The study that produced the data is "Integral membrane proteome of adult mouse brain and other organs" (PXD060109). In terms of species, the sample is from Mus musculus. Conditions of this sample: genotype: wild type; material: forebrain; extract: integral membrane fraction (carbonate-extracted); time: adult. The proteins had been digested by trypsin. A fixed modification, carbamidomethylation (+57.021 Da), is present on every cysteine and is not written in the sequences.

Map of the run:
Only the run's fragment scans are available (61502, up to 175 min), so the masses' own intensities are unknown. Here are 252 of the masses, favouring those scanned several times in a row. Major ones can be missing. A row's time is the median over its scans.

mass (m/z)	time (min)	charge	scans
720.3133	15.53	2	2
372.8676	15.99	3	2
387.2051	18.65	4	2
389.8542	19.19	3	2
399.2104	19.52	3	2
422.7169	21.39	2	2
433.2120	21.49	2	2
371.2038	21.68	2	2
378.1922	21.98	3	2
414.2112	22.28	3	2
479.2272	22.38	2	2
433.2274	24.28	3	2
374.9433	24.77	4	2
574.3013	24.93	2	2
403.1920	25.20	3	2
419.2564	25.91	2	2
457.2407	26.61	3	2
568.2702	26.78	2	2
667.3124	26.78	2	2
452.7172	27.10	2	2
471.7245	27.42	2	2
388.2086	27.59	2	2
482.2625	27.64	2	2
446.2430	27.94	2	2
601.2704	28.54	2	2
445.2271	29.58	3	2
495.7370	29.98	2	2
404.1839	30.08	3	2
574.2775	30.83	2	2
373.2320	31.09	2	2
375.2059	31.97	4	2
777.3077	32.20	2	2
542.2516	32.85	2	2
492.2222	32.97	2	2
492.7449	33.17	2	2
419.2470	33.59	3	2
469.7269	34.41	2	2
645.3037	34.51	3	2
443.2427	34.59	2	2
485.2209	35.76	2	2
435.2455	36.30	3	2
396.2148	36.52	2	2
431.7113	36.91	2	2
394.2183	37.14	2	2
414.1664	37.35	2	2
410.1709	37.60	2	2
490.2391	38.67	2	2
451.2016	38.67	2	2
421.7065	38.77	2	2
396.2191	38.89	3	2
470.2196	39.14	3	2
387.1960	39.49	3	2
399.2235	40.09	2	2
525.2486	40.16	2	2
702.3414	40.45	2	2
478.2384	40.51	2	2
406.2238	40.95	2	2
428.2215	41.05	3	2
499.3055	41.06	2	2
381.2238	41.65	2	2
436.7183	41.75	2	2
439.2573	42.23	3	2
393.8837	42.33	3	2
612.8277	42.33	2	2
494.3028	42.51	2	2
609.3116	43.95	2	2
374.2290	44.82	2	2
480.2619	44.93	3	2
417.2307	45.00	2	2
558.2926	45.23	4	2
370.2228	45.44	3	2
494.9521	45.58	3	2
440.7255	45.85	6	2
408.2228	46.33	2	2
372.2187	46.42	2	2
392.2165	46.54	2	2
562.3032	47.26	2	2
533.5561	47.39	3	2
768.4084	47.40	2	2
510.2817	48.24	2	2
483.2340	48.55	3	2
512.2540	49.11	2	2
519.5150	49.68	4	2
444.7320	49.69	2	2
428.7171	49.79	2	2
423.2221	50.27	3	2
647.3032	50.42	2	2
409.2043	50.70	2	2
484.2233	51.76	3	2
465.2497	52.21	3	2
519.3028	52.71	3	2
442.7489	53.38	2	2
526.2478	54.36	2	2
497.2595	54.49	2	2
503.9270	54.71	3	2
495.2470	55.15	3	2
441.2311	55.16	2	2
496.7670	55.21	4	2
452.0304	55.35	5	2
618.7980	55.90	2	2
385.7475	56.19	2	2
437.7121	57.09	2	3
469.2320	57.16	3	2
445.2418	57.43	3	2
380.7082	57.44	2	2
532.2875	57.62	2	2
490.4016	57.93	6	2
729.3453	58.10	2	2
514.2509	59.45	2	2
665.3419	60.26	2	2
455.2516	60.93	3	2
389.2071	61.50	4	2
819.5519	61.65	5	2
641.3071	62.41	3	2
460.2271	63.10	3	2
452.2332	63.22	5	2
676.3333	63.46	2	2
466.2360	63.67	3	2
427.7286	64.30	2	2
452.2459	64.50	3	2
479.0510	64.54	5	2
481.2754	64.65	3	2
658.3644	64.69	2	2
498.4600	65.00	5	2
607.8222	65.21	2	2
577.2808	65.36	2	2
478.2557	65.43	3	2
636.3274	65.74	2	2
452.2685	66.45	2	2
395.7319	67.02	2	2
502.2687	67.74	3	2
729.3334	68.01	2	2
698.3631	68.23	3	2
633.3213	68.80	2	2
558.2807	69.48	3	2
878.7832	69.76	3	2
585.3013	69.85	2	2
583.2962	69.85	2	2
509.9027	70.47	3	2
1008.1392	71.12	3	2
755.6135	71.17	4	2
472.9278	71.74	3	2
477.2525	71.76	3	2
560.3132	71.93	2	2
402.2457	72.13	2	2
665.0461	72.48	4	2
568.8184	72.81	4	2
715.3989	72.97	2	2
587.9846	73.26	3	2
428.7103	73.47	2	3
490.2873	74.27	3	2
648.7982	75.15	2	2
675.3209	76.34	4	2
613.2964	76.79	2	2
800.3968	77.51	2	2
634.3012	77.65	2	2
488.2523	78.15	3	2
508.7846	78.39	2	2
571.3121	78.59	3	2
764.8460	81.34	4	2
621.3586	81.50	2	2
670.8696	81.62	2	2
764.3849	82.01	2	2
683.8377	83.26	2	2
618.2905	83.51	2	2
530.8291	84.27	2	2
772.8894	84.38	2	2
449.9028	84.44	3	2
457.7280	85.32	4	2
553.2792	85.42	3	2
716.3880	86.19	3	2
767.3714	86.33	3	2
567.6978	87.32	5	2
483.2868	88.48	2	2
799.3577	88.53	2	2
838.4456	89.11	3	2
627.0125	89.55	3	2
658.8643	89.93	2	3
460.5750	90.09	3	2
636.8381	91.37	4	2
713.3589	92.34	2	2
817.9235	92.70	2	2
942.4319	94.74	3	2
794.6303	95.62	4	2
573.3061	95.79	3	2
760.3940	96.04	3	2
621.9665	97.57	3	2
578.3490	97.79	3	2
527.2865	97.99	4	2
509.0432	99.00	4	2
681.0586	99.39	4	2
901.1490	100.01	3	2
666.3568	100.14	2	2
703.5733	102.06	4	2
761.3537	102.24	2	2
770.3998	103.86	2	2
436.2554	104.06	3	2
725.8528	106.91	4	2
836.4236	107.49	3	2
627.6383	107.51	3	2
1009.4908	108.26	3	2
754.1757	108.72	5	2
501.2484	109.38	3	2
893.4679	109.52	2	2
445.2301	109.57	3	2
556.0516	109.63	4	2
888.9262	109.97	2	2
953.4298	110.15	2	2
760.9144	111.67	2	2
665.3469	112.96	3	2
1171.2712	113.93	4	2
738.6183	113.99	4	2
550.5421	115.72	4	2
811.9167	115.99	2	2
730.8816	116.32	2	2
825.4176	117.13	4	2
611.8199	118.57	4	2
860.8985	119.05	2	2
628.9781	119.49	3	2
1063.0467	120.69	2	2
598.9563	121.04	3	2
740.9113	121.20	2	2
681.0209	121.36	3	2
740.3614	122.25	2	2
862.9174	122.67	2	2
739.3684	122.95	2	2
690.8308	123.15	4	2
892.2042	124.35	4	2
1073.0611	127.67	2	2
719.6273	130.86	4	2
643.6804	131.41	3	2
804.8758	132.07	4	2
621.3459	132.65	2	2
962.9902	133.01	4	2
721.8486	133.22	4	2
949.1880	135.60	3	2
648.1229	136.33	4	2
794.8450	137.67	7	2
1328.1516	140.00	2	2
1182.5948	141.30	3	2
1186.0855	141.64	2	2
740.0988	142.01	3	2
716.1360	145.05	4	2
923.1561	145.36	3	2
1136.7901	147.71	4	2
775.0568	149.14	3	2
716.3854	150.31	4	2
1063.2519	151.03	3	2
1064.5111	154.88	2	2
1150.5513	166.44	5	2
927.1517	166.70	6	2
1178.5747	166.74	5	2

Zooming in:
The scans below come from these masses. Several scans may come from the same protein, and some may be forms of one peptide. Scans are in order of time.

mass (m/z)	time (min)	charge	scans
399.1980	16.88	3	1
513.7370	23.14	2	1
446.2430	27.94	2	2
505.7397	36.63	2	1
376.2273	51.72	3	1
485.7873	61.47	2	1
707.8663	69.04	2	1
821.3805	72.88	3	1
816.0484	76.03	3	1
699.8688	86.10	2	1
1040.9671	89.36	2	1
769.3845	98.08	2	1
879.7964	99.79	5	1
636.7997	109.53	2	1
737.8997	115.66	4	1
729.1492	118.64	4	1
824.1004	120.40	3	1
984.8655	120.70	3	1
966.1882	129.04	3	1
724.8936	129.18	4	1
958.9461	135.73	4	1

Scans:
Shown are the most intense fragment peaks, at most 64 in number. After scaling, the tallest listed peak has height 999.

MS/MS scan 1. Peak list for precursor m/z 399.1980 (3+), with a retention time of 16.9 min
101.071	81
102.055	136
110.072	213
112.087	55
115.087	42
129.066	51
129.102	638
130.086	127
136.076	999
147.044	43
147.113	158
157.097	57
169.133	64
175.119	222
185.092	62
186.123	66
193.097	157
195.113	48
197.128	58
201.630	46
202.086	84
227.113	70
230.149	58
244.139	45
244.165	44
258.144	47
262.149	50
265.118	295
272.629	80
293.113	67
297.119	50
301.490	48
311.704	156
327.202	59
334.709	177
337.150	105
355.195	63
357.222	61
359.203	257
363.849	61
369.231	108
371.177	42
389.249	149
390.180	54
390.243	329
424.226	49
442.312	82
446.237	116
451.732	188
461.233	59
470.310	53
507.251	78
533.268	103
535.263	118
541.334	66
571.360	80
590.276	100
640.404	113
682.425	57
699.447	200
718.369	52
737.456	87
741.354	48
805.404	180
Likeliest peptide: SRYQQSSPSR (99%)
Source protein: RIKEN cDNA D430041D05 gene (D430041D05Rik, A0A2R8VKG2)
Identified fragments:
101.071	81 Q immonium
102.055	136 ?
110.072	213 ?
112.087	55 R-17 immonium
115.087	42 ?
129.066	51 ?
129.102	638 ?
130.086	127 ?
136.076	999 Y immonium
147.044	43 ?
147.113	158 ?
157.097	57 ?
169.133	64 ?
175.119	222 y1
185.092	62 ?
186.123	66 ?
193.097	157 ?
195.113	48 ?
197.128	58 ?
201.630	46 ?
202.086	84 ?
227.113	70 b2-17
230.149	58 ?
244.139	45 b2
244.165	44 ?
258.144	47 ?
262.149	50 y2
265.118	295 ?
272.629	80 ?
293.113	67 ?
297.119	50 ?
301.490	48 ?
311.704	156 ?
327.202	59 ?
334.709	177 ?
337.150	105 ?
355.195	63 ?
357.222	61 ?
359.203	257 y3
363.849	61 ?
369.231	108 ?
371.177	42 ?
389.249	149 ?
390.180	54 b3-17
390.243	329 ?
424.226	49 ?
442.312	82 ?
446.237	116 y4
451.732	188 ?
461.233	59 ?
470.310	53 ?
507.251	78 ?
533.268	103 y5
535.263	118 b4
541.334	66 ?
571.360	80 ?
590.276	100 ?
640.404	113 ?
682.425	57 ?
699.447	200 ?
718.369	52 ?
737.456	87 ?
741.354	48 ?
805.404	180 ?

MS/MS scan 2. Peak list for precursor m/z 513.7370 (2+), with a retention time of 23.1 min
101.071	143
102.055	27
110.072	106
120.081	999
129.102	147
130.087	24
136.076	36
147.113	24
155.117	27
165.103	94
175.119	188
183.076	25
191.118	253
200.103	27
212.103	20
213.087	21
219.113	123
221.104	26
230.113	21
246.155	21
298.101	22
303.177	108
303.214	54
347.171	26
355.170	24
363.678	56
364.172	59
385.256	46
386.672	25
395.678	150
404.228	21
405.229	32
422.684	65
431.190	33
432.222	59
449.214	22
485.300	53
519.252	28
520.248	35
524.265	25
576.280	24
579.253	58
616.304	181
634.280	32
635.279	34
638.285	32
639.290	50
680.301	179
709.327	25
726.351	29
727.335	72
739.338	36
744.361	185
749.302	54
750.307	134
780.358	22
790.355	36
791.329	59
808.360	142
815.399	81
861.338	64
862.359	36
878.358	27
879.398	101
Likeliest peptide: FAQTM[Oxidation]EQR (99%)
Source protein: RIKEN cDNA D430041D05 gene (D430041D05Rik, A0A2R8VKG2)
Identified fragments:
101.071	143 Q immonium
102.055	27 E immonium
110.072	106 ?
120.081	999 F immonium
129.102	147 ?
130.087	24 ?
136.076	36 ?
147.113	24 ?
155.117	27 ?
165.103	94 ?
175.119	188 y1
183.076	25 ?
191.118	253 a2
200.103	27 internal AQ
212.103	20 internal QT-18
213.087	21 ?
219.113	123 b2
221.104	26 ?
230.113	21 internal QT
246.155	21 ?
298.101	22 ?
303.177	108 y2
303.214	54 ?
347.171	26 b3
355.170	24 ?
363.678	56 ?
364.172	59 ?
385.256	46 ?
386.672	25 ?
395.678	150 y6-18(2+)
404.228	21 ?
405.229	32 ?
422.684	65 ?
431.190	33 b4-17
432.222	59 y3
449.214	22 ?
485.300	53 ?
519.252	28 ?
520.248	35 ?
524.265	25 ?
576.280	24 ?
579.253	58 y4
616.304	181 y5-64
634.280	32 ?
635.279	34 ?
638.285	32 ?
639.290	50 ?
680.301	179 y5
709.327	25 ?
726.351	29 ?
727.335	72 ?
739.338	36 ?
744.361	185 y6-64
749.302	54 ?
750.307	134 ?
780.358	22 ?
790.355	36 y6-18
791.329	59 y6-17
808.360	142 y6
815.399	81 y7-64
861.338	64 ?
862.359	36 ?
878.358	27 ?
879.398	101 y7

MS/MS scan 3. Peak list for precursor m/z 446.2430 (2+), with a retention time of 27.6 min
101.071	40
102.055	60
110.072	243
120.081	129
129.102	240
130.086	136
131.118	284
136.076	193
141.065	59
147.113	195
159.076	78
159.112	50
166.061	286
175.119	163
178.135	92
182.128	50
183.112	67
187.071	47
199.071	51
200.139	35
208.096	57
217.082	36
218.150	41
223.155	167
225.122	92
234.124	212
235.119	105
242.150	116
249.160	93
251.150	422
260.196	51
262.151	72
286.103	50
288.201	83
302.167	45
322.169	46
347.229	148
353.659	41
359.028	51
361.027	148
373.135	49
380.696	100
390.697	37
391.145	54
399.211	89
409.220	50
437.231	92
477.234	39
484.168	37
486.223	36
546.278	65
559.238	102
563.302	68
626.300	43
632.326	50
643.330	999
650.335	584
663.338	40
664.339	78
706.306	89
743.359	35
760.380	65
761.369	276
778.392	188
Likeliest peptide: IQSSESLK (98%)
Source protein: RIKEN cDNA D430041D05 gene (D430041D05Rik, A0A2R8VKG2)
Identified fragments:
101.071	40 Q immonium
102.055	60 E immonium
110.072	243 ?
120.081	129 ?
129.102	240 y1-18
130.086	136 y1-17
131.118	284 ?
136.076	193 ?
141.065	59 ?
147.113	195 y1
159.076	78 ?
159.112	50 ?
166.061	286 ?
175.119	163 ?
178.135	92 ?
182.128	50 ?
183.112	67 ?
187.071	47 ?
199.071	51 ?
200.139	35 ?
208.096	57 ?
217.082	36 ?
218.150	41 ?
223.155	167 ?
225.122	92 b2-17
234.124	212 ?
235.119	105 ?
242.150	116 b2
249.160	93 ?
251.150	422 ?
260.196	51 y2
262.151	72 ?
286.103	50 ?
288.201	83 ?
302.167	45 ?
322.169	46 ?
347.229	148 y3
353.659	41 ?
359.028	51 ?
361.027	148 ?
373.135	49 ?
380.696	100 y7-18(2+)
390.697	37 ?
391.145	54 internal SSES
399.211	89 ?
409.220	50 ?
437.231	92 ?
477.234	39 ?
484.168	37 ?
486.223	36 ?
546.278	65 y5-17
559.238	102 ?
563.302	68 y5
626.300	43 ?
632.326	50 y6-18
643.330	999 ?
650.335	584 y6
663.338	40 ?
664.339	78 ?
706.306	89 ?
743.359	35 ?
760.380	65 y7-18
761.369	276 y7-17
778.392	188 y7

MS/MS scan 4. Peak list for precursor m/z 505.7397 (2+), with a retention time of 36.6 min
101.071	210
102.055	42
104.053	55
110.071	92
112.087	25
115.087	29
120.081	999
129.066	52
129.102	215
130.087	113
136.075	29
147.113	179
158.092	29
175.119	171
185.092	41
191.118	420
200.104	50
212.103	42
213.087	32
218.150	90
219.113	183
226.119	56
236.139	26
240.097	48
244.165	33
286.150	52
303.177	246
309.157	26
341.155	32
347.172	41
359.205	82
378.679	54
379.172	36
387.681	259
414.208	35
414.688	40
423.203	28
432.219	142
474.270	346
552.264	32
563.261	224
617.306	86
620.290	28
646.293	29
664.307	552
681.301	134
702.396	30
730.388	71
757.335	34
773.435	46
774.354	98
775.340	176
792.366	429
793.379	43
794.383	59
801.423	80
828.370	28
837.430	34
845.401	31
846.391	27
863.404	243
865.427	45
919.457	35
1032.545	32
Compared with scan 2, this peptide measures about 15.99 Da lighter. The peaks in common include that scan's b2, b3, y1, y2 and y3. Moved by the same mass: that scan's y4 to 563.261, y5 to 664.307, y6 to 792.366, y7 to 863.404.
Likeliest peptide: FAQTMEQR (99%)
Source protein: RIKEN cDNA D430041D05 gene (D430041D05Rik, A0A2R8VKG2)
Identified fragments:
101.071	210 Q immonium
102.055	42 E immonium
104.053	55 M immonium
110.071	92 ?
112.087	25 R-17 immonium
115.087	29 ?
120.081	999 F immonium
129.066	52 ?
129.102	215 ?
130.087	113 ?
136.075	29 ?
147.113	179 ?
158.092	29 y1-17
175.119	171 y1
185.092	41 ?
191.118	420 a2
200.104	50 internal AQ
212.103	42 ?
213.087	32 ?
218.150	90 ?
219.113	183 b2
226.119	56 ?
236.139	26 ?
240.097	48 ?
244.165	33 ?
286.150	52 y2-17
303.177	246 y2
309.157	26 ?
341.155	32 ?
347.172	41 b3
359.205	82 ?
378.679	54 ?
379.172	36 ?
387.681	259 y6-18(2+)
414.208	35 y3-18
414.688	40 ?
423.203	28 y7-18(2+)
432.219	142 y3
474.270	346 ?
552.264	32 ?
563.261	224 y4
617.306	86 ?
620.290	28 ?
646.293	29 y5-18
664.307	552 y5
681.301	134 ?
702.396	30 ?
730.388	71 ?
757.335	34 ?
773.435	46 ?
774.354	98 y6-18
775.340	176 y6-17
792.366	429 y6
793.379	43 ?
794.383	59 ?
801.423	80 ?
828.370	28 ?
837.430	34 ?
845.401	31 y7-18
846.391	27 ?
863.404	243 y7
865.427	45 ?
919.457	35 ?
1032.545	32 ?
Likely co-fragmented peptide: RFTM[Oxidation]ELAK (2+), giving y1 147.113, y2 218.150, b4 552.264, b5 681.301, b6 794.383, b7 865.427

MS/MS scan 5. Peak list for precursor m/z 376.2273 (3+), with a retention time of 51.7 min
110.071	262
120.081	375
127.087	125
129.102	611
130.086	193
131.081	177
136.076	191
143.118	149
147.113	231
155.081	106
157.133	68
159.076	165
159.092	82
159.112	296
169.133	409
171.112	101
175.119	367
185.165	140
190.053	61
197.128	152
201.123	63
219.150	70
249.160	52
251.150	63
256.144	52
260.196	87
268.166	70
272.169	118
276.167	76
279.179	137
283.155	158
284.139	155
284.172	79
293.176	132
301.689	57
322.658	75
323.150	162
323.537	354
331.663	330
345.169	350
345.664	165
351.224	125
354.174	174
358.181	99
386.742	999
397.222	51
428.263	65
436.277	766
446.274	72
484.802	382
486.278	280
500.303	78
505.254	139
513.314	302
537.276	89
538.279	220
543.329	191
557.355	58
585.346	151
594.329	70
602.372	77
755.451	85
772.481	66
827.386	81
Likeliest peptide: TGPVAVASLRR (99%)
Source protein: RIKEN cDNA D430041D05 gene (D430041D05Rik, A0A2R8VKG2)
Identified fragments:
110.071	262 ?
120.081	375 ?
127.087	125 ?
129.102	611 ?
130.086	193 ?
131.081	177 a2
136.076	191 ?
143.118	149 ?
147.113	231 ?
155.081	106 ?
157.133	68 ?
159.076	165 b2
159.092	82 ?
159.112	296 ?
169.133	409 ?
171.112	101 ?
175.119	367 y1
185.165	140 ?
190.053	61 ?
197.128	152 ?
201.123	63 ?
219.150	70 ?
249.160	52 ?
251.150	63 ?
256.144	52 ?
260.196	87 ?
268.166	70 internal PVA
272.169	118 ?
276.167	76 ?
279.179	137 ?
283.155	158 ?
284.139	155 ?
284.172	79 ?
293.176	132 y5-17(2+)
301.689	57 y5(2+)
322.658	75 ?
323.150	162 ?
323.537	354 y9(3+)
331.663	330 ?
345.169	350 ?
345.664	165 ?
351.224	125 y6(2+)
354.174	174 ?
358.181	99 ?
386.742	999 y7(2+)
397.222	51 ?
428.263	65 internal ASLR
436.277	766 y8(2+)
446.274	72 ?
484.802	382 y9(2+)
486.278	280 ?
500.303	78 ?
505.254	139 ?
513.314	302 y10(2+)
537.276	89 ?
538.279	220 ?
543.329	191 ?
557.355	58 ?
585.346	151 y5-17
594.329	70 ?
602.372	77 y5
755.451	85 y7-17
772.481	66 y7
827.386	81 ?

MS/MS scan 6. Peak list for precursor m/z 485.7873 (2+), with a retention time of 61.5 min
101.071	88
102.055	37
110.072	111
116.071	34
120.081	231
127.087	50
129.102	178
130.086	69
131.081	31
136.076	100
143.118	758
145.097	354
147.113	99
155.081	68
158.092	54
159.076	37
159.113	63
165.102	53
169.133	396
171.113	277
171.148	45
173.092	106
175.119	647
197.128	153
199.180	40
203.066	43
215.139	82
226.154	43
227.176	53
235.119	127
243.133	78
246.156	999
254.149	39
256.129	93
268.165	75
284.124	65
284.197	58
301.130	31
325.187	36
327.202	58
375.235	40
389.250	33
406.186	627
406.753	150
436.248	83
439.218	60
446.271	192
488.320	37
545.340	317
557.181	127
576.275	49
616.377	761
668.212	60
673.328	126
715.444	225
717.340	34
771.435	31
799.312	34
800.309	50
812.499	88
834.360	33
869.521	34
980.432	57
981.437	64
Against scan 5, the neutral mass is about 156.10 Da lighter. The peaks in common include that scan's b2 and y1. Shifted by that mass, divided by the ion's charge: scan 5's y5 to 446.271 (y4 here), y7 to 616.377 (y6 here), y9(2+) to 406.753 (y8(2+) here).
Likeliest peptide: TGPVAVASLR (99%)
Source protein: RIKEN cDNA D430041D05 gene (D430041D05Rik, A0A2R8VKG2)
Identified fragments:
101.071	88 ?
102.055	37 ?
110.072	111 ?
116.071	34 ?
120.081	231 ?
127.087	50 ?
129.102	178 ?
130.086	69 ?
131.081	31 a2
136.076	100 ?
143.118	758 ?
145.097	354 ?
147.113	99 ?
155.081	68 ?
158.092	54 y1-17
159.076	37 b2
159.113	63 ?
165.102	53 ?
169.133	396 ?
171.113	277 ?
171.148	45 ?
173.092	106 ?
175.119	647 y1
197.128	153 ?
199.180	40 ?
203.066	43 ?
215.139	82 ?
226.154	43 ?
227.176	53 ?
235.119	127 ?
243.133	78 ?
246.156	999 ?
254.149	39 internal GPV
256.129	93 b3
268.165	75 internal PVA
284.124	65 ?
284.197	58 ?
301.130	31 ?
325.187	36 internal GPVA
327.202	58 ?
375.235	40 y3
389.250	33 ?
406.186	627 ?
406.753	150 y8(2+)
436.248	83 ?
439.218	60 ?
446.271	192 y4
488.320	37 ?
545.340	317 y5
557.181	127 ?
576.275	49 ?
616.377	761 y6
668.212	60 ?
673.328	126 ?
715.444	225 y7
717.340	34 ?
771.435	31 ?
799.312	34 ?
800.309	50 ?
812.499	88 y8
834.360	33 ?
869.521	34 y9
980.432	57 ?
981.437	64 ?
Likely co-fragmented peptide: TADSVFCPHYEK (3+), giving y1 147.113, b2 173.092, y3 439.218, y4 576.275, y5 673.328, y7 980.432

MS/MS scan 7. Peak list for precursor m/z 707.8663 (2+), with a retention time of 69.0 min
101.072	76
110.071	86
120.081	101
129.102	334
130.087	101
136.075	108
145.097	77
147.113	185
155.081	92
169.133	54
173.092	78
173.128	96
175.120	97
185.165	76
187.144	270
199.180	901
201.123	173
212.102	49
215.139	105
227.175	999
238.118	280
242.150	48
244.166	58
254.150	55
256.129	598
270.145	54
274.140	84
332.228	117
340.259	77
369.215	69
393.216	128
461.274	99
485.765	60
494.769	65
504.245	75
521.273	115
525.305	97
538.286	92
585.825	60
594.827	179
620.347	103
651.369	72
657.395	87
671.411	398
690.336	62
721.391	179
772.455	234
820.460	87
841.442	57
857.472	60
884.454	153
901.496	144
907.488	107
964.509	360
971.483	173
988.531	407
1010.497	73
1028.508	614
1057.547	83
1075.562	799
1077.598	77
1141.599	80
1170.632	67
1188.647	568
Likeliest peptide: ATTLGSYTVQM[Oxidation]VK (99%)
Source protein: RIKEN cDNA D430041D05 gene (D430041D05Rik, A0A2R8VKG2)
Identified fragments:
101.072	76 Q immonium
110.071	86 ?
120.081	101 ?
129.102	334 y1-18
130.087	101 y1-17
136.075	108 Y immonium
145.097	77 a2
147.113	185 y1
155.081	92 b2-18
169.133	54 ?
173.092	78 b2
173.128	96 ?
175.120	97 ?
185.165	76 ?
187.144	270 ?
199.180	901 ?
201.123	173 ?
212.102	49 ?
215.139	105 ?
227.175	999 ?
238.118	280 ?
242.150	48 ?
244.166	58 ?
254.150	55 ?
256.129	598 b3-18
270.145	54 ?
274.140	84 b3
332.228	117 ?
340.259	77 ?
369.215	69 b4-18
393.216	128 y3
461.274	99 ?
485.765	60 ?
494.769	65 ?
504.245	75 y4-17
521.273	115 y4
525.305	97 ?
538.286	92 ?
585.825	60 ?
594.827	179 ?
620.347	103 y5
651.369	72 ?
657.395	87 y6-64
671.411	398 ?
690.336	62 ?
721.391	179 y6
772.455	234 ?
820.460	87 y7-64
841.442	57 ?
857.472	60 ?
884.454	153 y7
901.496	144 ?
907.488	107 y8-64
964.509	360 y9-64
971.483	173 y8
988.531	407 ?
1010.497	73 y9-18
1028.508	614 y9
1057.547	83 ?
1075.562	799 ?
1077.598	77 y10-64
1141.599	80 y10
1170.632	67 ?
1188.647	568 ?
Likely co-fragmented peptide: LLLSSETPIEGKK (2+), giving b2 227.175, y3 332.228, b3 340.259, y4 461.274, y6 671.411, y7 772.455, y8 901.496, y9 988.531, y10 1075.562, y11 1188.647

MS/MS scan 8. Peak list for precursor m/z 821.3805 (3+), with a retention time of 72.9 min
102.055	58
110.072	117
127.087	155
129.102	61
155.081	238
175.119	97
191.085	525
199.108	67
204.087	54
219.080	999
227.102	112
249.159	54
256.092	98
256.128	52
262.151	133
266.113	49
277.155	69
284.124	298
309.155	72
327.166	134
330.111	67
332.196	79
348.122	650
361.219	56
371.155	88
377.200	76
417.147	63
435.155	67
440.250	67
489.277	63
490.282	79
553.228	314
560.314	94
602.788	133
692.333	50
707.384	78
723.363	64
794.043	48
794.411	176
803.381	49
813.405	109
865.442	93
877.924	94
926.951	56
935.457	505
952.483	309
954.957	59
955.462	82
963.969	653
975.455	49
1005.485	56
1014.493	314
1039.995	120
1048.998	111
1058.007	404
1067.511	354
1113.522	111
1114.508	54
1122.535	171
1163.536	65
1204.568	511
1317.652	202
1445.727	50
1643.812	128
Likeliest peptide: M[Oxidation]AESTGPEPTQLHDSASFAQVSR (99%)
Source protein: RIKEN cDNA D430041D05 gene (D430041D05Rik, A0A2R8VKG2)
Identified fragments:
102.055	58 E immonium
110.072	117 H immonium
127.087	155 ?
129.102	61 ?
155.081	238 b2-64
175.119	97 y1
191.085	525 a2
199.108	67 internal PT
204.087	54 ?
219.080	999 b2
227.102	112 internal PE
249.159	54 ?
256.092	98 ?
256.128	52 internal TGP
262.151	133 y2
266.113	49 ?
277.155	69 ?
284.124	298 b3-64
309.155	72 internal PTQ-18
327.166	134 internal PTQ
330.111	67 b3-18
332.196	79 ?
348.122	650 b3
361.219	56 y3
371.155	88 b4-64
377.200	76 ?
417.147	63 b4-18
435.155	67 b4
440.250	67 internal PTQL
489.277	63 y4
490.282	79 ?
553.228	314 ?
560.314	94 y5
602.788	133 y11(2+)
692.333	50 internal PTQLHD
707.384	78 y6
723.363	64 y13(2+)
794.043	48 ?
794.411	176 y7
803.381	49 ?
813.405	109 y15-18(2+)
865.442	93 ?
877.924	94 y16-18(2+)
926.951	56 y17-17(2+)
935.457	505 y17(2+)
952.483	309 y9
954.957	59 y18-18(2+)
955.462	82 y18-17(2+)
963.969	653 y18(2+)
975.455	49 ?
1005.485	56 y19-18(2+)
1014.493	314 y19(2+)
1039.995	120 ?
1048.998	111 y20-18(2+)
1058.007	404 y20(2+)
1067.511	354 y10
1113.522	111 y21-18(2+)
1114.508	54 ?
1122.535	171 y21(2+)
1163.536	65 ?
1204.568	511 y11
1317.652	202 y12
1445.727	50 ?
1643.812	128 y15

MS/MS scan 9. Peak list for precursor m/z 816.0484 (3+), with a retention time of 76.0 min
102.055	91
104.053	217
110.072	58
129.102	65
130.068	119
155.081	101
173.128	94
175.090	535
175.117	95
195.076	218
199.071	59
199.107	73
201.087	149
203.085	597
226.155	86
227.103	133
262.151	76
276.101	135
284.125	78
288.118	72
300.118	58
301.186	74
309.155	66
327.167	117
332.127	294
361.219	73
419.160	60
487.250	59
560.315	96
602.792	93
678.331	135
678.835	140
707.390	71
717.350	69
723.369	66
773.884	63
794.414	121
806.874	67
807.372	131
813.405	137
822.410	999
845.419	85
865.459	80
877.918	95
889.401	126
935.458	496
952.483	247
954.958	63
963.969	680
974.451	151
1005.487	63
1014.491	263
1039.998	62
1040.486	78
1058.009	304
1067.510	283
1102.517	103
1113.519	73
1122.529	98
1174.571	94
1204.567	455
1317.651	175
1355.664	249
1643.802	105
Relative to scan 8, the neutral mass is about 16.00 Da lighter. Recurring here: scan 8's y11(2+), y12, y15, y17(2+), y18(2+), y19(2+), y20(2+) and y21(2+). Moved by the same mass: scan 8's b2 to 203.085, b3 to 332.127, b4 to 419.160.
Likeliest peptide: MAESTGPEPTQLHDSASFAQVSR (99%)
Source protein: RIKEN cDNA D430041D05 gene (D430041D05Rik, A0A2R8VKG2)
Identified fragments:
102.055	91 E immonium
104.053	217 M immonium
110.072	58 H immonium
129.102	65 ?
130.068	119 ?
155.081	101 internal GP
173.128	94 ?
175.090	535 a2
175.117	95 y1
195.076	218 ?
199.071	59 ?
199.107	73 internal PT
201.087	149 internal AE
203.085	597 b2
226.155	86 ?
227.103	133 internal PE
262.151	76 y2
276.101	135 ?
284.125	78 internal GPE
288.118	72 internal AES
300.118	58 ?
301.186	74 ?
309.155	66 internal PTQ-18
327.167	117 internal PTQ
332.127	294 b3
361.219	73 y3
419.160	60 b4
487.250	59 ?
560.315	96 y5
602.792	93 y11(2+)
678.331	135 ?
678.835	140 ?
707.390	71 y6
717.350	69 ?
723.369	66 ?
773.884	63 y14(2+)
794.414	121 y7
806.874	67 ?
807.372	131 ?
813.405	137 y15-18(2+)
822.410	999 y15(2+)
845.419	85 ?
865.459	80 y8
877.918	95 y16-18(2+)
889.401	126 ?
935.458	496 y17(2+)
952.483	247 y9
954.958	63 y18-18(2+)
963.969	680 y18(2+)
974.451	151 ?
1005.487	63 y19-18(2+)
1014.491	263 y19(2+)
1039.998	62 ?
1040.486	78 ?
1058.009	304 y20(2+)
1067.510	283 y10
1102.517	103 ?
1113.519	73 y21-18(2+)
1122.529	98 y21(2+)
1174.571	94 ?
1204.567	455 y11
1317.651	175 y12
1355.664	249 ?
1643.802	105 y15

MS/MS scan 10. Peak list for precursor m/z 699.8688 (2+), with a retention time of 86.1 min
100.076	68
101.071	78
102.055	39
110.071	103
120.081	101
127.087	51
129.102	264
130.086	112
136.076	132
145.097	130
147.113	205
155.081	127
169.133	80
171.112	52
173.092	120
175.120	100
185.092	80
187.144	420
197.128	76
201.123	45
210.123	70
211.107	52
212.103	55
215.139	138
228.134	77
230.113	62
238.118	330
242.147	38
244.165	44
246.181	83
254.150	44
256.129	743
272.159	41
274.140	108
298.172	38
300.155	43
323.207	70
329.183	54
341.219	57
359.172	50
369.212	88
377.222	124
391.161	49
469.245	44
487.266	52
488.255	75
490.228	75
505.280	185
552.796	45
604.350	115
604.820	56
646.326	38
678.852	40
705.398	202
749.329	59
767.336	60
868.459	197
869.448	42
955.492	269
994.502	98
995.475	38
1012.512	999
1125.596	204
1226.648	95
Compared with scan 7, this peptide measures about 16.00 Da lighter. Shared peaks include scan 7's b2, b3 and y1. Moved by the same mass: that scan's y3 to 377.222, y4 to 505.280, y5 to 604.350, y6 to 705.398, y7 to 868.459.
Likeliest peptide: ATTLGSYTVQMVK (99%)
Source protein: RIKEN cDNA D430041D05 gene (D430041D05Rik, A0A2R8VKG2)
Identified fragments:
100.076	68 ?
101.071	78 Q immonium
102.055	39 ?
110.071	103 ?
120.081	101 ?
127.087	51 ?
129.102	264 y1-18
130.086	112 y1-17
136.076	132 Y immonium
145.097	130 a2
147.113	205 y1
155.081	127 b2-18
169.133	80 ?
171.112	52 internal LG
173.092	120 b2
175.120	100 ?
185.092	80 ?
187.144	420 internal TL-28
197.128	76 internal TL-18
201.123	45 internal TV
210.123	70 ?
211.107	52 ?
212.103	55 ?
215.139	138 internal TL
228.134	77 internal VQ
230.113	62 ?
238.118	330 ?
242.147	38 ?
244.165	44 ?
246.181	83 y2
254.150	44 internal TLG-18
256.129	743 b3-18
272.159	41 internal TLG
274.140	108 b3
298.172	38 ?
300.155	43 ?
323.207	70 ?
329.183	54 internal TVQ
341.219	57 ?
359.172	50 internal VQM
369.212	88 b4-18
377.222	124 y3
391.161	49 ?
469.245	44 y8-18(2+)
487.266	52 y4-18
488.255	75 y4-17
490.228	75 ?
505.280	185 y4
552.796	45 ?
604.350	115 y5
604.820	56 y11-18(2+)
646.326	38 ?
678.852	40 ?
705.398	202 y6
749.329	59 ?
767.336	60 ?
868.459	197 y7
869.448	42 ?
955.492	269 y8
994.502	98 y9-18
995.475	38 ?
1012.512	999 y9
1125.596	204 y10
1226.648	95 y11

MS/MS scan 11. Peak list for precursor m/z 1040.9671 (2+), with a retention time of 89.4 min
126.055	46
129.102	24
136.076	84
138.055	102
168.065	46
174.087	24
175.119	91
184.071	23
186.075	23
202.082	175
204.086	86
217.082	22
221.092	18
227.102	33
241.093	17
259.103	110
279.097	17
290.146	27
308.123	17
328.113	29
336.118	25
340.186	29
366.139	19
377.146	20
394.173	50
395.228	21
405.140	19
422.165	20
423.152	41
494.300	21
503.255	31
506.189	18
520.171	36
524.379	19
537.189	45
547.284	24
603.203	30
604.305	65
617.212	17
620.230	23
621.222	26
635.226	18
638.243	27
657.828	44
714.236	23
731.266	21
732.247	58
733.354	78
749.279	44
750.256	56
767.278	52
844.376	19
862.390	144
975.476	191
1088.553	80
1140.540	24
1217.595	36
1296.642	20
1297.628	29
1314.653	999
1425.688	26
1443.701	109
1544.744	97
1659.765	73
Likeliest peptide: NSGYDTEPEIIEETNVDR (99%)
Source protein: RIKEN cDNA D430041D05 gene (D430041D05Rik, A0A2R8VKG2)
Identified fragments:
126.055	46 ?
129.102	24 ?
136.076	84 Y immonium
138.055	102 ?
168.065	46 ?
174.087	24 a2
175.119	91 y1
184.071	23 b2-18
186.075	23 ?
202.082	175 b2
204.086	86 ?
217.082	22 internal DT
221.092	18 internal GY
227.102	33 internal EP
241.093	17 b3-18
259.103	110 b3
279.097	17 internal YD
290.146	27 y2
308.123	17 internal SGY
328.113	29 ?
336.118	25 internal GYD
340.186	29 internal PEI
366.139	19 ?
377.146	20 ?
394.173	50 a4
395.228	21 ?
405.140	19 b4-17
422.165	20 b4
423.152	41 internal SGYD
494.300	21 ?
503.255	31 y4
506.189	18 ?
520.171	36 b5-17
524.379	19 ?
537.189	45 b5
547.284	24 ?
603.203	30 ?
604.305	65 y5
617.212	17 ?
620.230	23 b6-18
621.222	26 b6-17
635.226	18 ?
638.243	27 b6
657.828	44 y11(2+)
714.236	23 ?
731.266	21 ?
732.247	58 ?
733.354	78 y6
749.279	44 b7-18
750.256	56 b7-17
767.278	52 b7
844.376	19 y7-18
862.390	144 y7
975.476	191 y8
1088.553	80 y9
1140.540	24 ?
1217.595	36 y10
1296.642	20 y11-18
1297.628	29 y11-17
1314.653	999 y11
1425.688	26 y12-18
1443.701	109 y12
1544.744	97 y13
1659.765	73 y14

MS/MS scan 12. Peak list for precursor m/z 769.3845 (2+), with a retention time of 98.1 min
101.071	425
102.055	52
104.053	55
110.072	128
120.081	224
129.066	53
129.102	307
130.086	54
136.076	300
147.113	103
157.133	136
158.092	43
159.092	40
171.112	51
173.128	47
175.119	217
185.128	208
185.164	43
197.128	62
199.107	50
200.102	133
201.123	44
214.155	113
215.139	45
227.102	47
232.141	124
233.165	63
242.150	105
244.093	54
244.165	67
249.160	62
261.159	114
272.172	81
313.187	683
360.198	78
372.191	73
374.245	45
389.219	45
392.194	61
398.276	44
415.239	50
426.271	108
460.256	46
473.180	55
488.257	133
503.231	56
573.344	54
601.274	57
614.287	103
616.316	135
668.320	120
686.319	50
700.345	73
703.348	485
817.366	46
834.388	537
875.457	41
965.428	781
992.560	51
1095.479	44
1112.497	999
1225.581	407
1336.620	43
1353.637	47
Likeliest peptide: LAQLFMMSQQQGR (99%)
Source protein: RIKEN cDNA D430041D05 gene (D430041D05Rik, A0A2R8VKG2)
Identified fragments:
101.071	425 Q immonium
102.055	52 ?
104.053	55 M immonium
110.072	128 ?
120.081	224 F immonium
129.066	53 ?
129.102	307 ?
130.086	54 ?
136.076	300 ?
147.113	103 ?
157.133	136 a2
158.092	43 y1-17
159.092	40 ?
171.112	51 ?
173.128	47 ?
175.119	217 y1
185.128	208 b2
185.164	43 ?
197.128	62 ?
199.107	50 ?
200.102	133 internal AQ
201.123	44 ?
214.155	113 internal QL-28
215.139	45 ?
227.102	47 ?
232.141	124 y2
233.165	63 internal LF-28
242.150	105 internal QL
244.093	54 ?
244.165	67 ?
249.160	62 ?
261.159	114 internal LF
272.172	81 ?
313.187	683 b3
360.198	78 y3
372.191	73 ?
374.245	45 ?
389.219	45 internal QLF
392.194	61 ?
398.276	44 a4
415.239	50 ?
426.271	108 b4
460.256	46 internal AQLF
473.180	55 ?
488.257	133 y4
503.231	56 ?
573.344	54 b5
601.274	57 ?
614.287	103 ?
616.316	135 y5
668.320	120 y11-18(2+)
686.319	50 y6-17
700.345	73 ?
703.348	485 y6
817.366	46 y7-17
834.388	537 y7
875.457	41 ?
965.428	781 y8
992.560	51 ?
1095.479	44 y9-17
1112.497	999 y9
1225.581	407 y10
1336.620	43 y11-17
1353.637	47 y11

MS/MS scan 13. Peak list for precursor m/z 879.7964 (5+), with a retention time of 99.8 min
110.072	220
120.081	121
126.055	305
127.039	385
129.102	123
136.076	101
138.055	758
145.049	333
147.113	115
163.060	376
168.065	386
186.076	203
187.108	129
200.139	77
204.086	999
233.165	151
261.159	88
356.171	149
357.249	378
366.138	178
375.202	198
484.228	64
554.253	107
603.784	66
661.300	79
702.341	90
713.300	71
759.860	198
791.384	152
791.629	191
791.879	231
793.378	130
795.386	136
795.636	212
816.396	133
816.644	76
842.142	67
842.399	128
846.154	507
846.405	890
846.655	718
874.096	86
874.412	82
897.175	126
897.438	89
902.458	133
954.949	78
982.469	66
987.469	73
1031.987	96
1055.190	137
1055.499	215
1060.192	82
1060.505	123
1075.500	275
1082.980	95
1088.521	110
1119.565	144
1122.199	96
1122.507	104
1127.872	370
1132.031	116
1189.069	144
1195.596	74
Likeliest peptide: AFHQNDVSAHVDILEYSHN[Glycan:HexNAc2Hex5]VTVGYYATK (90%)
Source protein: RIKEN cDNA D430041D05 gene (D430041D05Rik, A0A2R8VKG2)
Identified fragments:
110.072	220 H immonium
120.081	121 F immonium
126.055	305 ?
127.039	385 ?
129.102	123 y1-18
136.076	101 Y immonium
138.055	758 oxonium HexNAc fragment
145.049	333 ?
147.113	115 y1
163.060	376 ?
168.065	386 oxonium HexNAc-2H2O
186.076	203 oxonium HexNAc-H2O
187.108	129 internal VS
200.139	77 ?
204.086	999 oxonium HexNAc
233.165	151 ?
261.159	88 ?
356.171	149 b3
357.249	378 ?
366.138	178 oxonium HexHexNAc
375.202	198 ?
484.228	64 b4
554.253	107 b10(2+)
603.784	66 b11(2+)
661.300	79 b12(2+)
702.341	90 y6
713.300	71 b6
759.860	198 ?
791.384	152 ?
791.629	191 ?
791.879	231 ?
793.378	130 b21(3+)
795.386	136 Y0(4+)
795.636	212 Y0(4+) isotope
816.396	133 y14(2+)
816.644	76 ?
842.142	67 ?
842.399	128 ?
846.154	507 Y1(4+)
846.405	890 Y1(4+) isotope
846.655	718 Y1(4+) 2nd isotope
874.096	86 ?
874.412	82 ?
897.175	126 ?
897.438	89 ?
902.458	133 y8
954.949	78 b17-18(2+)
982.469	66 ?
987.469	73 y26(3+)
1031.987	96 ?
1055.190	137 ?
1055.499	215 ?
1060.192	82 Y0(3+)
1060.505	123 ?
1075.500	275 ?
1082.980	95 ?
1088.521	110 ?
1119.565	144 ?
1122.199	96 ?
1122.507	104 ?
1127.872	370 Y1(3+)
1132.031	116 ?
1189.069	144 ?
1195.596	74 ?

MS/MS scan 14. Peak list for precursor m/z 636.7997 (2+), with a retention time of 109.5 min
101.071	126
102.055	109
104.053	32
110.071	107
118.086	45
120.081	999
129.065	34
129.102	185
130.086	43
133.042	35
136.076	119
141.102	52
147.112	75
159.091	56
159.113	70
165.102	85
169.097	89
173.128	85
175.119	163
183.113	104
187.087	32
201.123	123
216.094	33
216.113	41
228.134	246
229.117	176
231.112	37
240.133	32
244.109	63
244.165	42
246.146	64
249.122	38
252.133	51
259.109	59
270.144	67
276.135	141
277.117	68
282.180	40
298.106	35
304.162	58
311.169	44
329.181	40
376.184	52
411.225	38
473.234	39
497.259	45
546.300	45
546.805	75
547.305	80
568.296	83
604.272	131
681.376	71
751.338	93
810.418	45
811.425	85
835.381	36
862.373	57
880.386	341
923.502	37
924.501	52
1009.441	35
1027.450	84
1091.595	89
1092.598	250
Likeliest peptide: KQTDMFEFQV (99%)
Source protein: RIKEN cDNA D430041D05 gene (D430041D05Rik, A0A2R8VKG2)
Identified fragments:
101.071	126 Q immonium
102.055	109 E immonium
104.053	32 M immonium
110.071	107 ?
118.086	45 y1
120.081	999 F immonium
129.065	34 ?
129.102	185 ?
130.086	43 ?
133.042	35 ?
136.076	119 ?
141.102	52 ?
147.112	75 ?
159.091	56 ?
159.113	70 ?
165.102	85 ?
169.097	89 ?
173.128	85 ?
175.119	163 ?
183.113	104 ?
187.087	32 ?
201.123	123 ?
216.094	33 ?
216.113	41 ?
228.134	246 y2-18
229.117	176 y2-17
231.112	37 ?
240.133	32 b2-17
244.109	63 ?
244.165	42 ?
246.146	64 y2
249.122	38 ?
252.133	51 ?
259.109	59 ?
270.144	67 ?
276.135	141 ?
277.117	68 ?
282.180	40 ?
298.106	35 ?
304.162	58 ?
311.169	44 ?
329.181	40 ?
376.184	52 y3-17
411.225	38 ?
473.234	39 b4
497.259	45 ?
546.300	45 ?
546.805	75 ?
547.305	80 ?
568.296	83 ?
604.272	131 b5
681.376	71 ?
751.338	93 b6
810.418	45 ?
811.425	85 ?
835.381	36 ?
862.373	57 b7-18
880.386	341 b7
923.502	37 ?
924.501	52 ?
1009.441	35 b8-18
1027.450	84 b8
1091.595	89 ?
1092.598	250 ?
Likely co-fragmented peptide: ISSVQSIVPALEIANAHR (3+), giving y1 175.119, b2 201.123, y4 497.259, y5 568.296, y6 681.376, y7 810.418, y8 923.502, y10 1091.595

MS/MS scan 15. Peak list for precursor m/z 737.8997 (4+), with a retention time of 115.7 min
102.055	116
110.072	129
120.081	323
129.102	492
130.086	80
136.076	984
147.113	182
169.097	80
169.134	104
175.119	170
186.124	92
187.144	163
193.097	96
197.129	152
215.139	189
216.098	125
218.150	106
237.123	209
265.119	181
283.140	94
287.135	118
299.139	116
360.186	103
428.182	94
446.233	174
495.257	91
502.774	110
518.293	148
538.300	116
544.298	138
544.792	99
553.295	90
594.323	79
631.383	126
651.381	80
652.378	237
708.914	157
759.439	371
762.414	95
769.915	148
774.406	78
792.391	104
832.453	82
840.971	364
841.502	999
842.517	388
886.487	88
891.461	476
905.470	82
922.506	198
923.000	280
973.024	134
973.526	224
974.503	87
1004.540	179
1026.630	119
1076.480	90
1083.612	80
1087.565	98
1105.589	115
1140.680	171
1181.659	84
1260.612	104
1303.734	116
Likeliest peptide: VPGPKDPAELTYYTLYNGKPLLGTAAAK (99%)
Source protein: RIKEN cDNA D430041D05 gene (D430041D05Rik, A0A2R8VKG2)
Identified fragments:
102.055	116 E immonium
110.072	129 ?
120.081	323 ?
129.102	492 y1-18
130.086	80 y1-17
136.076	984 Y immonium
147.113	182 y1
169.097	80 internal PA
169.134	104 a2
175.119	170 ?
186.124	92 internal GK
187.144	163 internal LT-28
193.097	96 ?
197.129	152 b2
215.139	189 internal LT
216.098	125 ?
218.150	106 y2
237.123	209 internal TY-28
265.119	181 internal TY
283.140	94 ?
287.135	118 ?
299.139	116 ?
360.186	103 ?
428.182	94 internal TYY
446.233	174 b9(2+)
495.257	91 internal PGPKD
502.774	110 b10(2+)
518.293	148 y6
538.300	116 ?
544.298	138 b11-18(2+)
544.792	99 ?
553.295	90 b11(2+)
594.323	79 b6
631.383	126 y7
651.381	80 ?
652.378	237 y13(2+)
708.914	157 y14(2+)
759.439	371 y15(2+)
762.414	95 b8
769.915	148 ?
774.406	78 ?
792.391	104 ?
832.453	82 y16-17(2+)
840.971	364 y16(2+)
841.502	999 ?
842.517	388 ?
886.487	88 ?
891.461	476 b9
905.470	82 ?
922.506	198 y17(2+)
923.000	280 y17(2+) isotope
973.024	134 y18(2+)
973.526	224 y18(2+) isotope
974.503	87 ?
1004.540	179 b10
1026.630	119 y11
1076.480	90 ?
1083.612	80 ?
1087.565	98 ?
1105.589	115 b11
1140.680	171 y12
1181.659	84 ?
1260.612	104 ?
1303.734	116 y13

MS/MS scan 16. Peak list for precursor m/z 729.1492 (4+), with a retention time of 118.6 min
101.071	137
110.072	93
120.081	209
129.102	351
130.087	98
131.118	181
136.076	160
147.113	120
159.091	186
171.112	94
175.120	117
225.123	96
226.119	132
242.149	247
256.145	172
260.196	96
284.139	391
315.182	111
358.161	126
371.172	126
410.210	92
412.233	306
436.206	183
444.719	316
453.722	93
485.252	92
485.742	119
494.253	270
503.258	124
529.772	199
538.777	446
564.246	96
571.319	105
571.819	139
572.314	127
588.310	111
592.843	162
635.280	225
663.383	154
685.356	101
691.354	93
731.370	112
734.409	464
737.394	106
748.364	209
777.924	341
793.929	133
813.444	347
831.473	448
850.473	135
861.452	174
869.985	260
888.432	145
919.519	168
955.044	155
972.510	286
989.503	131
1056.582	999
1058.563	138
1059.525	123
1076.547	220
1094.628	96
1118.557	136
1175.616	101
Likeliest peptide: QHTPNLQSVAVLASPWKPQPAGAFQLK (99%)
Source protein: RIKEN cDNA D430041D05 gene (D430041D05Rik, A0A2R8VKG2)
Identified fragments:
101.071	137 a1
110.072	93 H immonium
120.081	209 F immonium
129.102	351 y1-18
130.087	98 y1-17
131.118	181 ?
136.076	160 ?
147.113	120 y1
159.091	186 W immonium
171.112	94 internal VA
175.120	117 ?
225.123	96 ?
226.119	132 internal PQ
242.149	247 internal LQ
256.145	172 internal PW-28
260.196	96 y2
284.139	391 internal PW
315.182	111 internal WK
358.161	126 ?
371.172	126 internal SPW
410.210	92 b7(2+)
412.233	306 internal PWK
436.206	183 ?
444.719	316 b8-18(2+)
453.722	93 b8(2+)
485.252	92 ?
485.742	119 ?
494.253	270 b9-18(2+)
503.258	124 b9(2+)
529.772	199 b10-18(2+)
538.777	446 b10(2+)
564.246	96 ?
571.319	105 ?
571.819	139 ?
572.314	127 ?
588.310	111 b11(2+)
592.843	162 y11(2+)
635.280	225 ?
663.383	154 y6
685.356	101 ?
691.354	93 b6
731.370	112 ?
734.409	464 ?
737.394	106 ?
748.364	209 ?
777.924	341 y14(2+)
793.929	133 ?
813.444	347 y15(2+)
831.473	448 y8
850.473	135 ?
861.452	174 ?
869.985	260 y16(2+)
888.432	145 b8-18
919.519	168 y17(2+)
955.044	155 y18(2+)
972.510	286 ?
989.503	131 ?
1056.582	999 y10
1058.563	138 ?
1059.525	123 b10-17
1076.547	220 b10
1094.628	96 ?
1118.557	136 ?
1175.616	101 b11

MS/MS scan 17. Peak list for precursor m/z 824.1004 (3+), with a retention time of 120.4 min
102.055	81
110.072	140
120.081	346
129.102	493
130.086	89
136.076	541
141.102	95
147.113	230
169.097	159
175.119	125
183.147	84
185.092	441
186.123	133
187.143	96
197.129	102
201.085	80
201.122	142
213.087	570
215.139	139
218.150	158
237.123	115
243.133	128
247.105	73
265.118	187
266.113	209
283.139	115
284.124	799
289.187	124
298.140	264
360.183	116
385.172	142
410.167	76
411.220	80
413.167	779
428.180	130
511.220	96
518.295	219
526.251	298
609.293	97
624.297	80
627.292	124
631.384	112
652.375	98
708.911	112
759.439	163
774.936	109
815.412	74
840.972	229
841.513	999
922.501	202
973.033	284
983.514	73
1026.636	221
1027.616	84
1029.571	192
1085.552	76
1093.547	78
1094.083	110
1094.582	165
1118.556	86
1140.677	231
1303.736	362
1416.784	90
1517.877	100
Against scan 15, this peptide measures about 478.29 Da lighter. Recurring here: that scan's y12, y13, y13(2+), y14(2+), y15(2+), y16(2+), y17(2+) and y18(2+). Moved by the same mass: that scan's b8 to 284.124 (b3 here), b9 to 413.167 (b4 here), b10 to 526.251 (b5 here), b11 to 627.292 (b6 here).
Likeliest peptide: DPAELTYYTLYNGKPLLGTAAAK (99%)
Source protein: RIKEN cDNA D430041D05 gene (D430041D05Rik, A0A2R8VKG2)
Identified fragments:
102.055	81 E immonium
110.072	140 ?
120.081	346 ?
129.102	493 y1-18
130.086	89 y1-17
136.076	541 Y immonium
141.102	95 internal PA-28
147.113	230 y1
169.097	159 internal PA
175.119	125 ?
183.147	84 ?
185.092	441 a2
186.123	133 internal GK
187.143	96 internal LT-28
197.129	102 internal LT-18
201.085	80 internal AE
201.122	142 y2-17
213.087	570 b2
215.139	139 internal LT
218.150	158 y2
237.123	115 internal TY-28
243.133	128 internal EL
247.105	73 internal TY-18
265.118	187 internal TY
266.113	209 b3-18
283.139	115 ?
284.124	799 b3
289.187	124 y3
298.140	264 internal PAE
360.183	116 ?
385.172	142 a4
410.167	76 ?
411.220	80 ?
413.167	779 b4
428.180	130 internal TYY
511.220	96 ?
518.295	219 y6
526.251	298 b5
609.293	97 b6-18
624.297	80 ?
627.292	124 b6
631.384	112 y7
652.375	98 y13(2+)
708.911	112 y14(2+)
759.439	163 y15(2+)
774.936	109 ?
815.412	74 ?
840.972	229 y16(2+)
841.513	999 y9
922.501	202 y17(2+)
973.033	284 y18(2+)
983.514	73 ?
1026.636	221 y11
1027.616	84 ?
1029.571	192 y19(2+)
1085.552	76 ?
1093.547	78 ?
1094.083	110 y20(2+)
1094.582	165 y20(2+) isotope
1118.556	86 b21-17(2+)
1140.677	231 y12
1303.736	362 y13
1416.784	90 ?
1517.877	100 y15

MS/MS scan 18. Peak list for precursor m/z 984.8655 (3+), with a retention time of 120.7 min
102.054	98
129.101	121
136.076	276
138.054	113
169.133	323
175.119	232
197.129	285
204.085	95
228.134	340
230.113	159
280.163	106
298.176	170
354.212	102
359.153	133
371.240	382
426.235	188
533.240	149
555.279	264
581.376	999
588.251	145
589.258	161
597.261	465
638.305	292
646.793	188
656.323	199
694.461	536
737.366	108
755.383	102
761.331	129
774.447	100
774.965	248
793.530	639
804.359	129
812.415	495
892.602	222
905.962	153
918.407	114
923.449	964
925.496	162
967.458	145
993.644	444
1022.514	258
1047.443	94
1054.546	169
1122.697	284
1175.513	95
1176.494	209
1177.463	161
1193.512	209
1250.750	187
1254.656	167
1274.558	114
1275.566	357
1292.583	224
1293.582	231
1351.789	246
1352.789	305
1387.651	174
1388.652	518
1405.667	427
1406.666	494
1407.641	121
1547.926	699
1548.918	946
Likeliest peptide: QHLGQQGADEEVIPVTQETVVLPIPVR (99%)
Source protein: RIKEN cDNA D430041D05 gene (D430041D05Rik, A0A2R8VKG2)
Identified fragments:
102.054	98 E immonium
129.101	121 ?
136.076	276 ?
138.054	113 ?
169.133	323 internal PV-28
175.119	232 y1
197.129	285 internal PV
204.085	95 ?
228.134	340 ?
230.113	159 internal TQ
280.163	106 internal PVT-18
298.176	170 internal PVT
354.212	102 y3-17
359.153	133 internal TQE
371.240	382 y3
426.235	188 internal PVTQ
533.240	149 ?
555.279	264 internal PVTQE
581.376	999 y5
588.251	145 b11-18(2+)
589.258	161 ?
597.261	465 b11(2+)
638.305	292 ?
646.793	188 b12(2+)
656.323	199 internal PVTQET
694.461	536 y6
737.366	108 ?
755.383	102 ?
761.331	129 ?
774.447	100 y14(2+)
774.965	248 ?
793.530	639 y7
804.359	129 ?
812.415	495 ?
892.602	222 y8
905.962	153 ?
918.407	114 b9-17
923.449	964 ?
925.496	162 ?
967.458	145 ?
993.644	444 y9
1022.514	258 ?
1047.443	94 b10-17
1054.546	169 ?
1122.697	284 y10
1175.513	95 b11-18
1176.494	209 b11-17
1177.463	161 ?
1193.512	209 b11
1250.750	187 y11
1254.656	167 ?
1274.558	114 b12-18
1275.566	357 b12-17
1292.583	224 b12
1293.582	231 b12 isotope
1351.789	246 y12
1352.789	305 y12 isotope
1387.651	174 b13-18
1388.652	518 b13-17
1405.667	427 b13
1406.666	494 b13 isotope
1407.641	121 ?
1547.926	699 y14
1548.918	946 y14 isotope

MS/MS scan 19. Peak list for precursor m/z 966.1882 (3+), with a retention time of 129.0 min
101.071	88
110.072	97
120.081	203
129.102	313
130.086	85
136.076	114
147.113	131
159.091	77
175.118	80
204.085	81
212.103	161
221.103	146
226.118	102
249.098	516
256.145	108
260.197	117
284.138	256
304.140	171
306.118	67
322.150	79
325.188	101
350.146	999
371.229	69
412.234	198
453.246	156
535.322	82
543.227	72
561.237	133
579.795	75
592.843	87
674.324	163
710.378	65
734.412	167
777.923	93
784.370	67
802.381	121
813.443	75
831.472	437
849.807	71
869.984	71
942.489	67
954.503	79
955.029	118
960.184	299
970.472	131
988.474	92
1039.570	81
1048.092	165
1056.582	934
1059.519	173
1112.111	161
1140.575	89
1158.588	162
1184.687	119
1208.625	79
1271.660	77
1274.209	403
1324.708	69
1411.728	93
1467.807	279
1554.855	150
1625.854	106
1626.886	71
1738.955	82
Relative to scan 16, the neutral mass is about 17.02 Da lighter. Shared peaks include that scan's y2, y8, y10, y11(2+), y14(2+), y15(2+), y16(2+) and y18(2+). Shifted by that mass, divided by the ion's charge: that scan's b6 to 674.324, b10 to 1059.519, b11 to 1158.588, b11(2+) to 579.795.
Likeliest peptide: [Gln->pyro-Glu]-QHTPNLQSVAVLASPWKPQPAGAFQLK (99%)
Source protein: RIKEN cDNA D430041D05 gene (D430041D05Rik, A0A2R8VKG2)
Identified fragments:
101.071	88 Q immonium
110.072	97 H immonium
120.081	203 F immonium
129.102	313 y1-18
130.086	85 y1-17
136.076	114 ?
147.113	131 y1
159.091	77 W immonium
175.118	80 ?
204.085	81 ?
212.103	161 internal PN
221.103	146 a2
226.118	102 internal PQ
249.098	516 b2
256.145	108 internal PW-28
260.197	117 y2
284.138	256 internal PW
304.140	171 ?
306.118	67 ?
322.150	79 a3
325.188	101 internal PNL
350.146	999 b3
371.229	69 y3-17
412.234	198 internal PWK
453.246	156 internal PNLQ
535.322	82 y4
543.227	72 b5-18
561.237	133 b5
579.795	75 b11(2+)
592.843	87 y11(2+)
674.324	163 b6
710.378	65 ?
734.412	167 y7
777.923	93 y14(2+)
784.370	67 b7-18
802.381	121 b7
813.443	75 y15(2+)
831.472	437 y8
849.807	71 y24(3+)
869.984	71 y16(2+)
942.489	67 y9-17
954.503	79 ?
955.029	118 y18(2+)
960.184	299 p-18(3+)
970.472	131 b9-18
988.474	92 b9
1039.570	81 y10-17
1048.092	165 y20(2+)
1056.582	934 y10
1059.519	173 b10
1112.111	161 y21(2+)
1140.575	89 b11-18
1158.588	162 b11
1184.687	119 y11
1208.625	79 ?
1271.660	77 b12
1274.209	403 y24(2+)
1324.708	69 y25(2+)
1411.728	93 b14-18
1467.807	279 y13
1554.855	150 y14
1625.854	106 y15
1626.886	71 ?
1738.955	82 y16

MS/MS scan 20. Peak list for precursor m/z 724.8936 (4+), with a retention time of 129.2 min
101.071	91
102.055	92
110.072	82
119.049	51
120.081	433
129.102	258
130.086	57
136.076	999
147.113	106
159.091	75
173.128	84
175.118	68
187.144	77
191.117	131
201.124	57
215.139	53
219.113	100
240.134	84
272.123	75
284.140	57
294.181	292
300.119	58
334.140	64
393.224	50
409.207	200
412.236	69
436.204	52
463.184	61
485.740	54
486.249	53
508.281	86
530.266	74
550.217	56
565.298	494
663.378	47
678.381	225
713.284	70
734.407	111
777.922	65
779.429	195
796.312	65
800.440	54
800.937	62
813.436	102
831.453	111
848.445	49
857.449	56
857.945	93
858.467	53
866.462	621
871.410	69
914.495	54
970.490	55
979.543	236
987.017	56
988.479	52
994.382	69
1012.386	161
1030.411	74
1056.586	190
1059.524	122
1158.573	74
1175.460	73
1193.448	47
The same neutral mass as scan 19, at another charge and at about the same time. The peaks in common include scan 19's b10, b11, y1, y7, y8, y10, y14(2+) and y15(2+).
Likeliest peptide: [Gln->pyro-Glu]-QHTPNLQSVAVLASPWKPQPAGAFQLK (90%)
Source protein: RIKEN cDNA D430041D05 gene (D430041D05Rik, A0A2R8VKG2)
Identified fragments:
101.071	91 Q immonium
102.055	92 ?
110.072	82 H immonium
119.049	51 ?
120.081	433 F immonium
129.102	258 y1-18
130.086	57 y1-17
136.076	999 ?
147.113	106 y1
159.091	75 W immonium
173.128	84 ?
175.118	68 ?
187.144	77 ?
191.117	131 ?
201.124	57 ?
215.139	53 ?
219.113	100 ?
240.134	84 ?
272.123	75 b5-18(2+)
284.140	57 ?
294.181	292 ?
300.119	58 ?
334.140	64 ?
393.224	50 ?
409.207	200 ?
412.236	69 ?
436.204	52 b8-18(2+)
463.184	61 ?
485.740	54 b9-18(2+)
486.249	53 ?
508.281	86 ?
530.266	74 b10(2+)
550.217	56 ?
565.298	494 ?
663.378	47 y6
678.381	225 ?
713.284	70 ?
734.407	111 y7
777.922	65 y14(2+)
779.429	195 y22(3+)
796.312	65 ?
800.440	54 ?
800.937	62 ?
813.436	102 y15(2+)
831.453	111 y8
848.445	49 ?
857.449	56 ?
857.945	93 ?
858.467	53 ?
866.462	621 ?
871.410	69 b8-18
914.495	54 ?
970.490	55 b9-18
979.543	236 ?
987.017	56 ?
988.479	52 b9
994.382	69 ?
1012.386	161 ?
1030.411	74 ?
1056.586	190 y10
1059.524	122 b10
1158.573	74 b11
1175.460	73 ?
1193.448	47 ?
Likely co-fragmented peptide: FADDTYTESYISTIGVDFK (3+), giving b2 219.113, y2 294.181, b3 334.140, y3 409.207, y5 565.298, y6 678.381, y8 866.462, y9 979.543, b10 1193.448

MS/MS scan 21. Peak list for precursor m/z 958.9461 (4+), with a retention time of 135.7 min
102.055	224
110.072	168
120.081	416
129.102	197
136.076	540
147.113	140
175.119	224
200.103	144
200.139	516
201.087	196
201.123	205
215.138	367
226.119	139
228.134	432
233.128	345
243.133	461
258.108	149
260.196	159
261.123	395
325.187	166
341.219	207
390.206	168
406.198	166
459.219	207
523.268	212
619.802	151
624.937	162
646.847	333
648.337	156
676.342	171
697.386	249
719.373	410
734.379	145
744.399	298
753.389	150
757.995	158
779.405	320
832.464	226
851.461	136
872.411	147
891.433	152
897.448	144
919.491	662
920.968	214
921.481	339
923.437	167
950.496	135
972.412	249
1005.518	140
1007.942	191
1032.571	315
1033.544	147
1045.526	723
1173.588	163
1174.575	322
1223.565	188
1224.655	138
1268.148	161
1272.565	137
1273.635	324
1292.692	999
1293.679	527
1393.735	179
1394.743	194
Likeliest peptide: no reliable match

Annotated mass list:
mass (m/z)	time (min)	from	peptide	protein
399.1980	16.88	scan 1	SRYQQSSPSR	RIKEN cDNA D430041D05 gene (A0A2R8VKG2)
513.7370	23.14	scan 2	FAQTM[Oxidation]EQR	RIKEN cDNA D430041D05 gene (A0A2R8VKG2)
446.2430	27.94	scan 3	IQSSESLK	RIKEN cDNA D430041D05 gene (A0A2R8VKG2)
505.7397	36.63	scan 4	FAQTMEQR	RIKEN cDNA D430041D05 gene (A0A2R8VKG2)
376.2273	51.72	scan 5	TGPVAVASLRR	RIKEN cDNA D430041D05 gene (A0A2R8VKG2)
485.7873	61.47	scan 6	TGPVAVASLR	RIKEN cDNA D430041D05 gene (A0A2R8VKG2)
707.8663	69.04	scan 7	ATTLGSYTVQM[Oxidation]VK	RIKEN cDNA D430041D05 gene (A0A2R8VKG2)
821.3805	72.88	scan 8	M[Oxidation]AESTGPEPTQLHDSASFAQVSR	RIKEN cDNA D430041D05 gene (A0A2R8VKG2)
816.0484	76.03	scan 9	MAESTGPEPTQLHDSASFAQVSR	RIKEN cDNA D430041D05 gene (A0A2R8VKG2)
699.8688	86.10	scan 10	ATTLGSYTVQMVK	RIKEN cDNA D430041D05 gene (A0A2R8VKG2)
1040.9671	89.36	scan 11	NSGYDTEPEIIEETNVDR	RIKEN cDNA D430041D05 gene (A0A2R8VKG2)
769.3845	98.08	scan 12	LAQLFMMSQQQGR	RIKEN cDNA D430041D05 gene (A0A2R8VKG2)
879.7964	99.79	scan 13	AFHQNDVSAHVDILEYSHN[Glycan:HexNAc2Hex5]VTVGYYATK	RIKEN cDNA D430041D05 gene (A0A2R8VKG2)
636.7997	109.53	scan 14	KQTDMFEFQV	RIKEN cDNA D430041D05 gene (A0A2R8VKG2)
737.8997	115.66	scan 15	VPGPKDPAELTYYTLYNGKPLLGTAAAK	RIKEN cDNA D430041D05 gene (A0A2R8VKG2)
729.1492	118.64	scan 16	QHTPNLQSVAVLASPWKPQPAGAFQLK	RIKEN cDNA D430041D05 gene (A0A2R8VKG2)
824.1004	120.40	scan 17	DPAELTYYTLYNGKPLLGTAAAK	RIKEN cDNA D430041D05 gene (A0A2R8VKG2)
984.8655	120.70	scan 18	QHLGQQGADEEVIPVTQETVVLPIPVR	RIKEN cDNA D430041D05 gene (A0A2R8VKG2)
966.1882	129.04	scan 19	[Gln->pyro-Glu]-QHTPNLQSVAVLASPWKPQPAGAFQLK	RIKEN cDNA D430041D05 gene (A0A2R8VKG2)
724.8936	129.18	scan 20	[Gln->pyro-Glu]-QHTPNLQSVAVLASPWKPQPAGAFQLK	RIKEN cDNA D430041D05 gene (A0A2R8VKG2)
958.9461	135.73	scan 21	unassigned	-

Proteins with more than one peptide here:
- Scans 1, 2, 3, 4, 5, 6, 7, 8, 9, 10, 11, 12, 13, 14, 15, 16, 17, 18, 19 and 20: 15 peptides of RIKEN cDNA D430041D05 gene (D430041D05Rik, A0A2R8VKG2). These scans cover residues 1091-1098, 1112-1139, 1167-1193, 1210-1217, 1338-1350, 1355-1367, 1371-1398, 1486-1512, 1752-1769, 1896-1906, 1917-1939, 2019-2028 and 2090-2099 of its 2099 residues.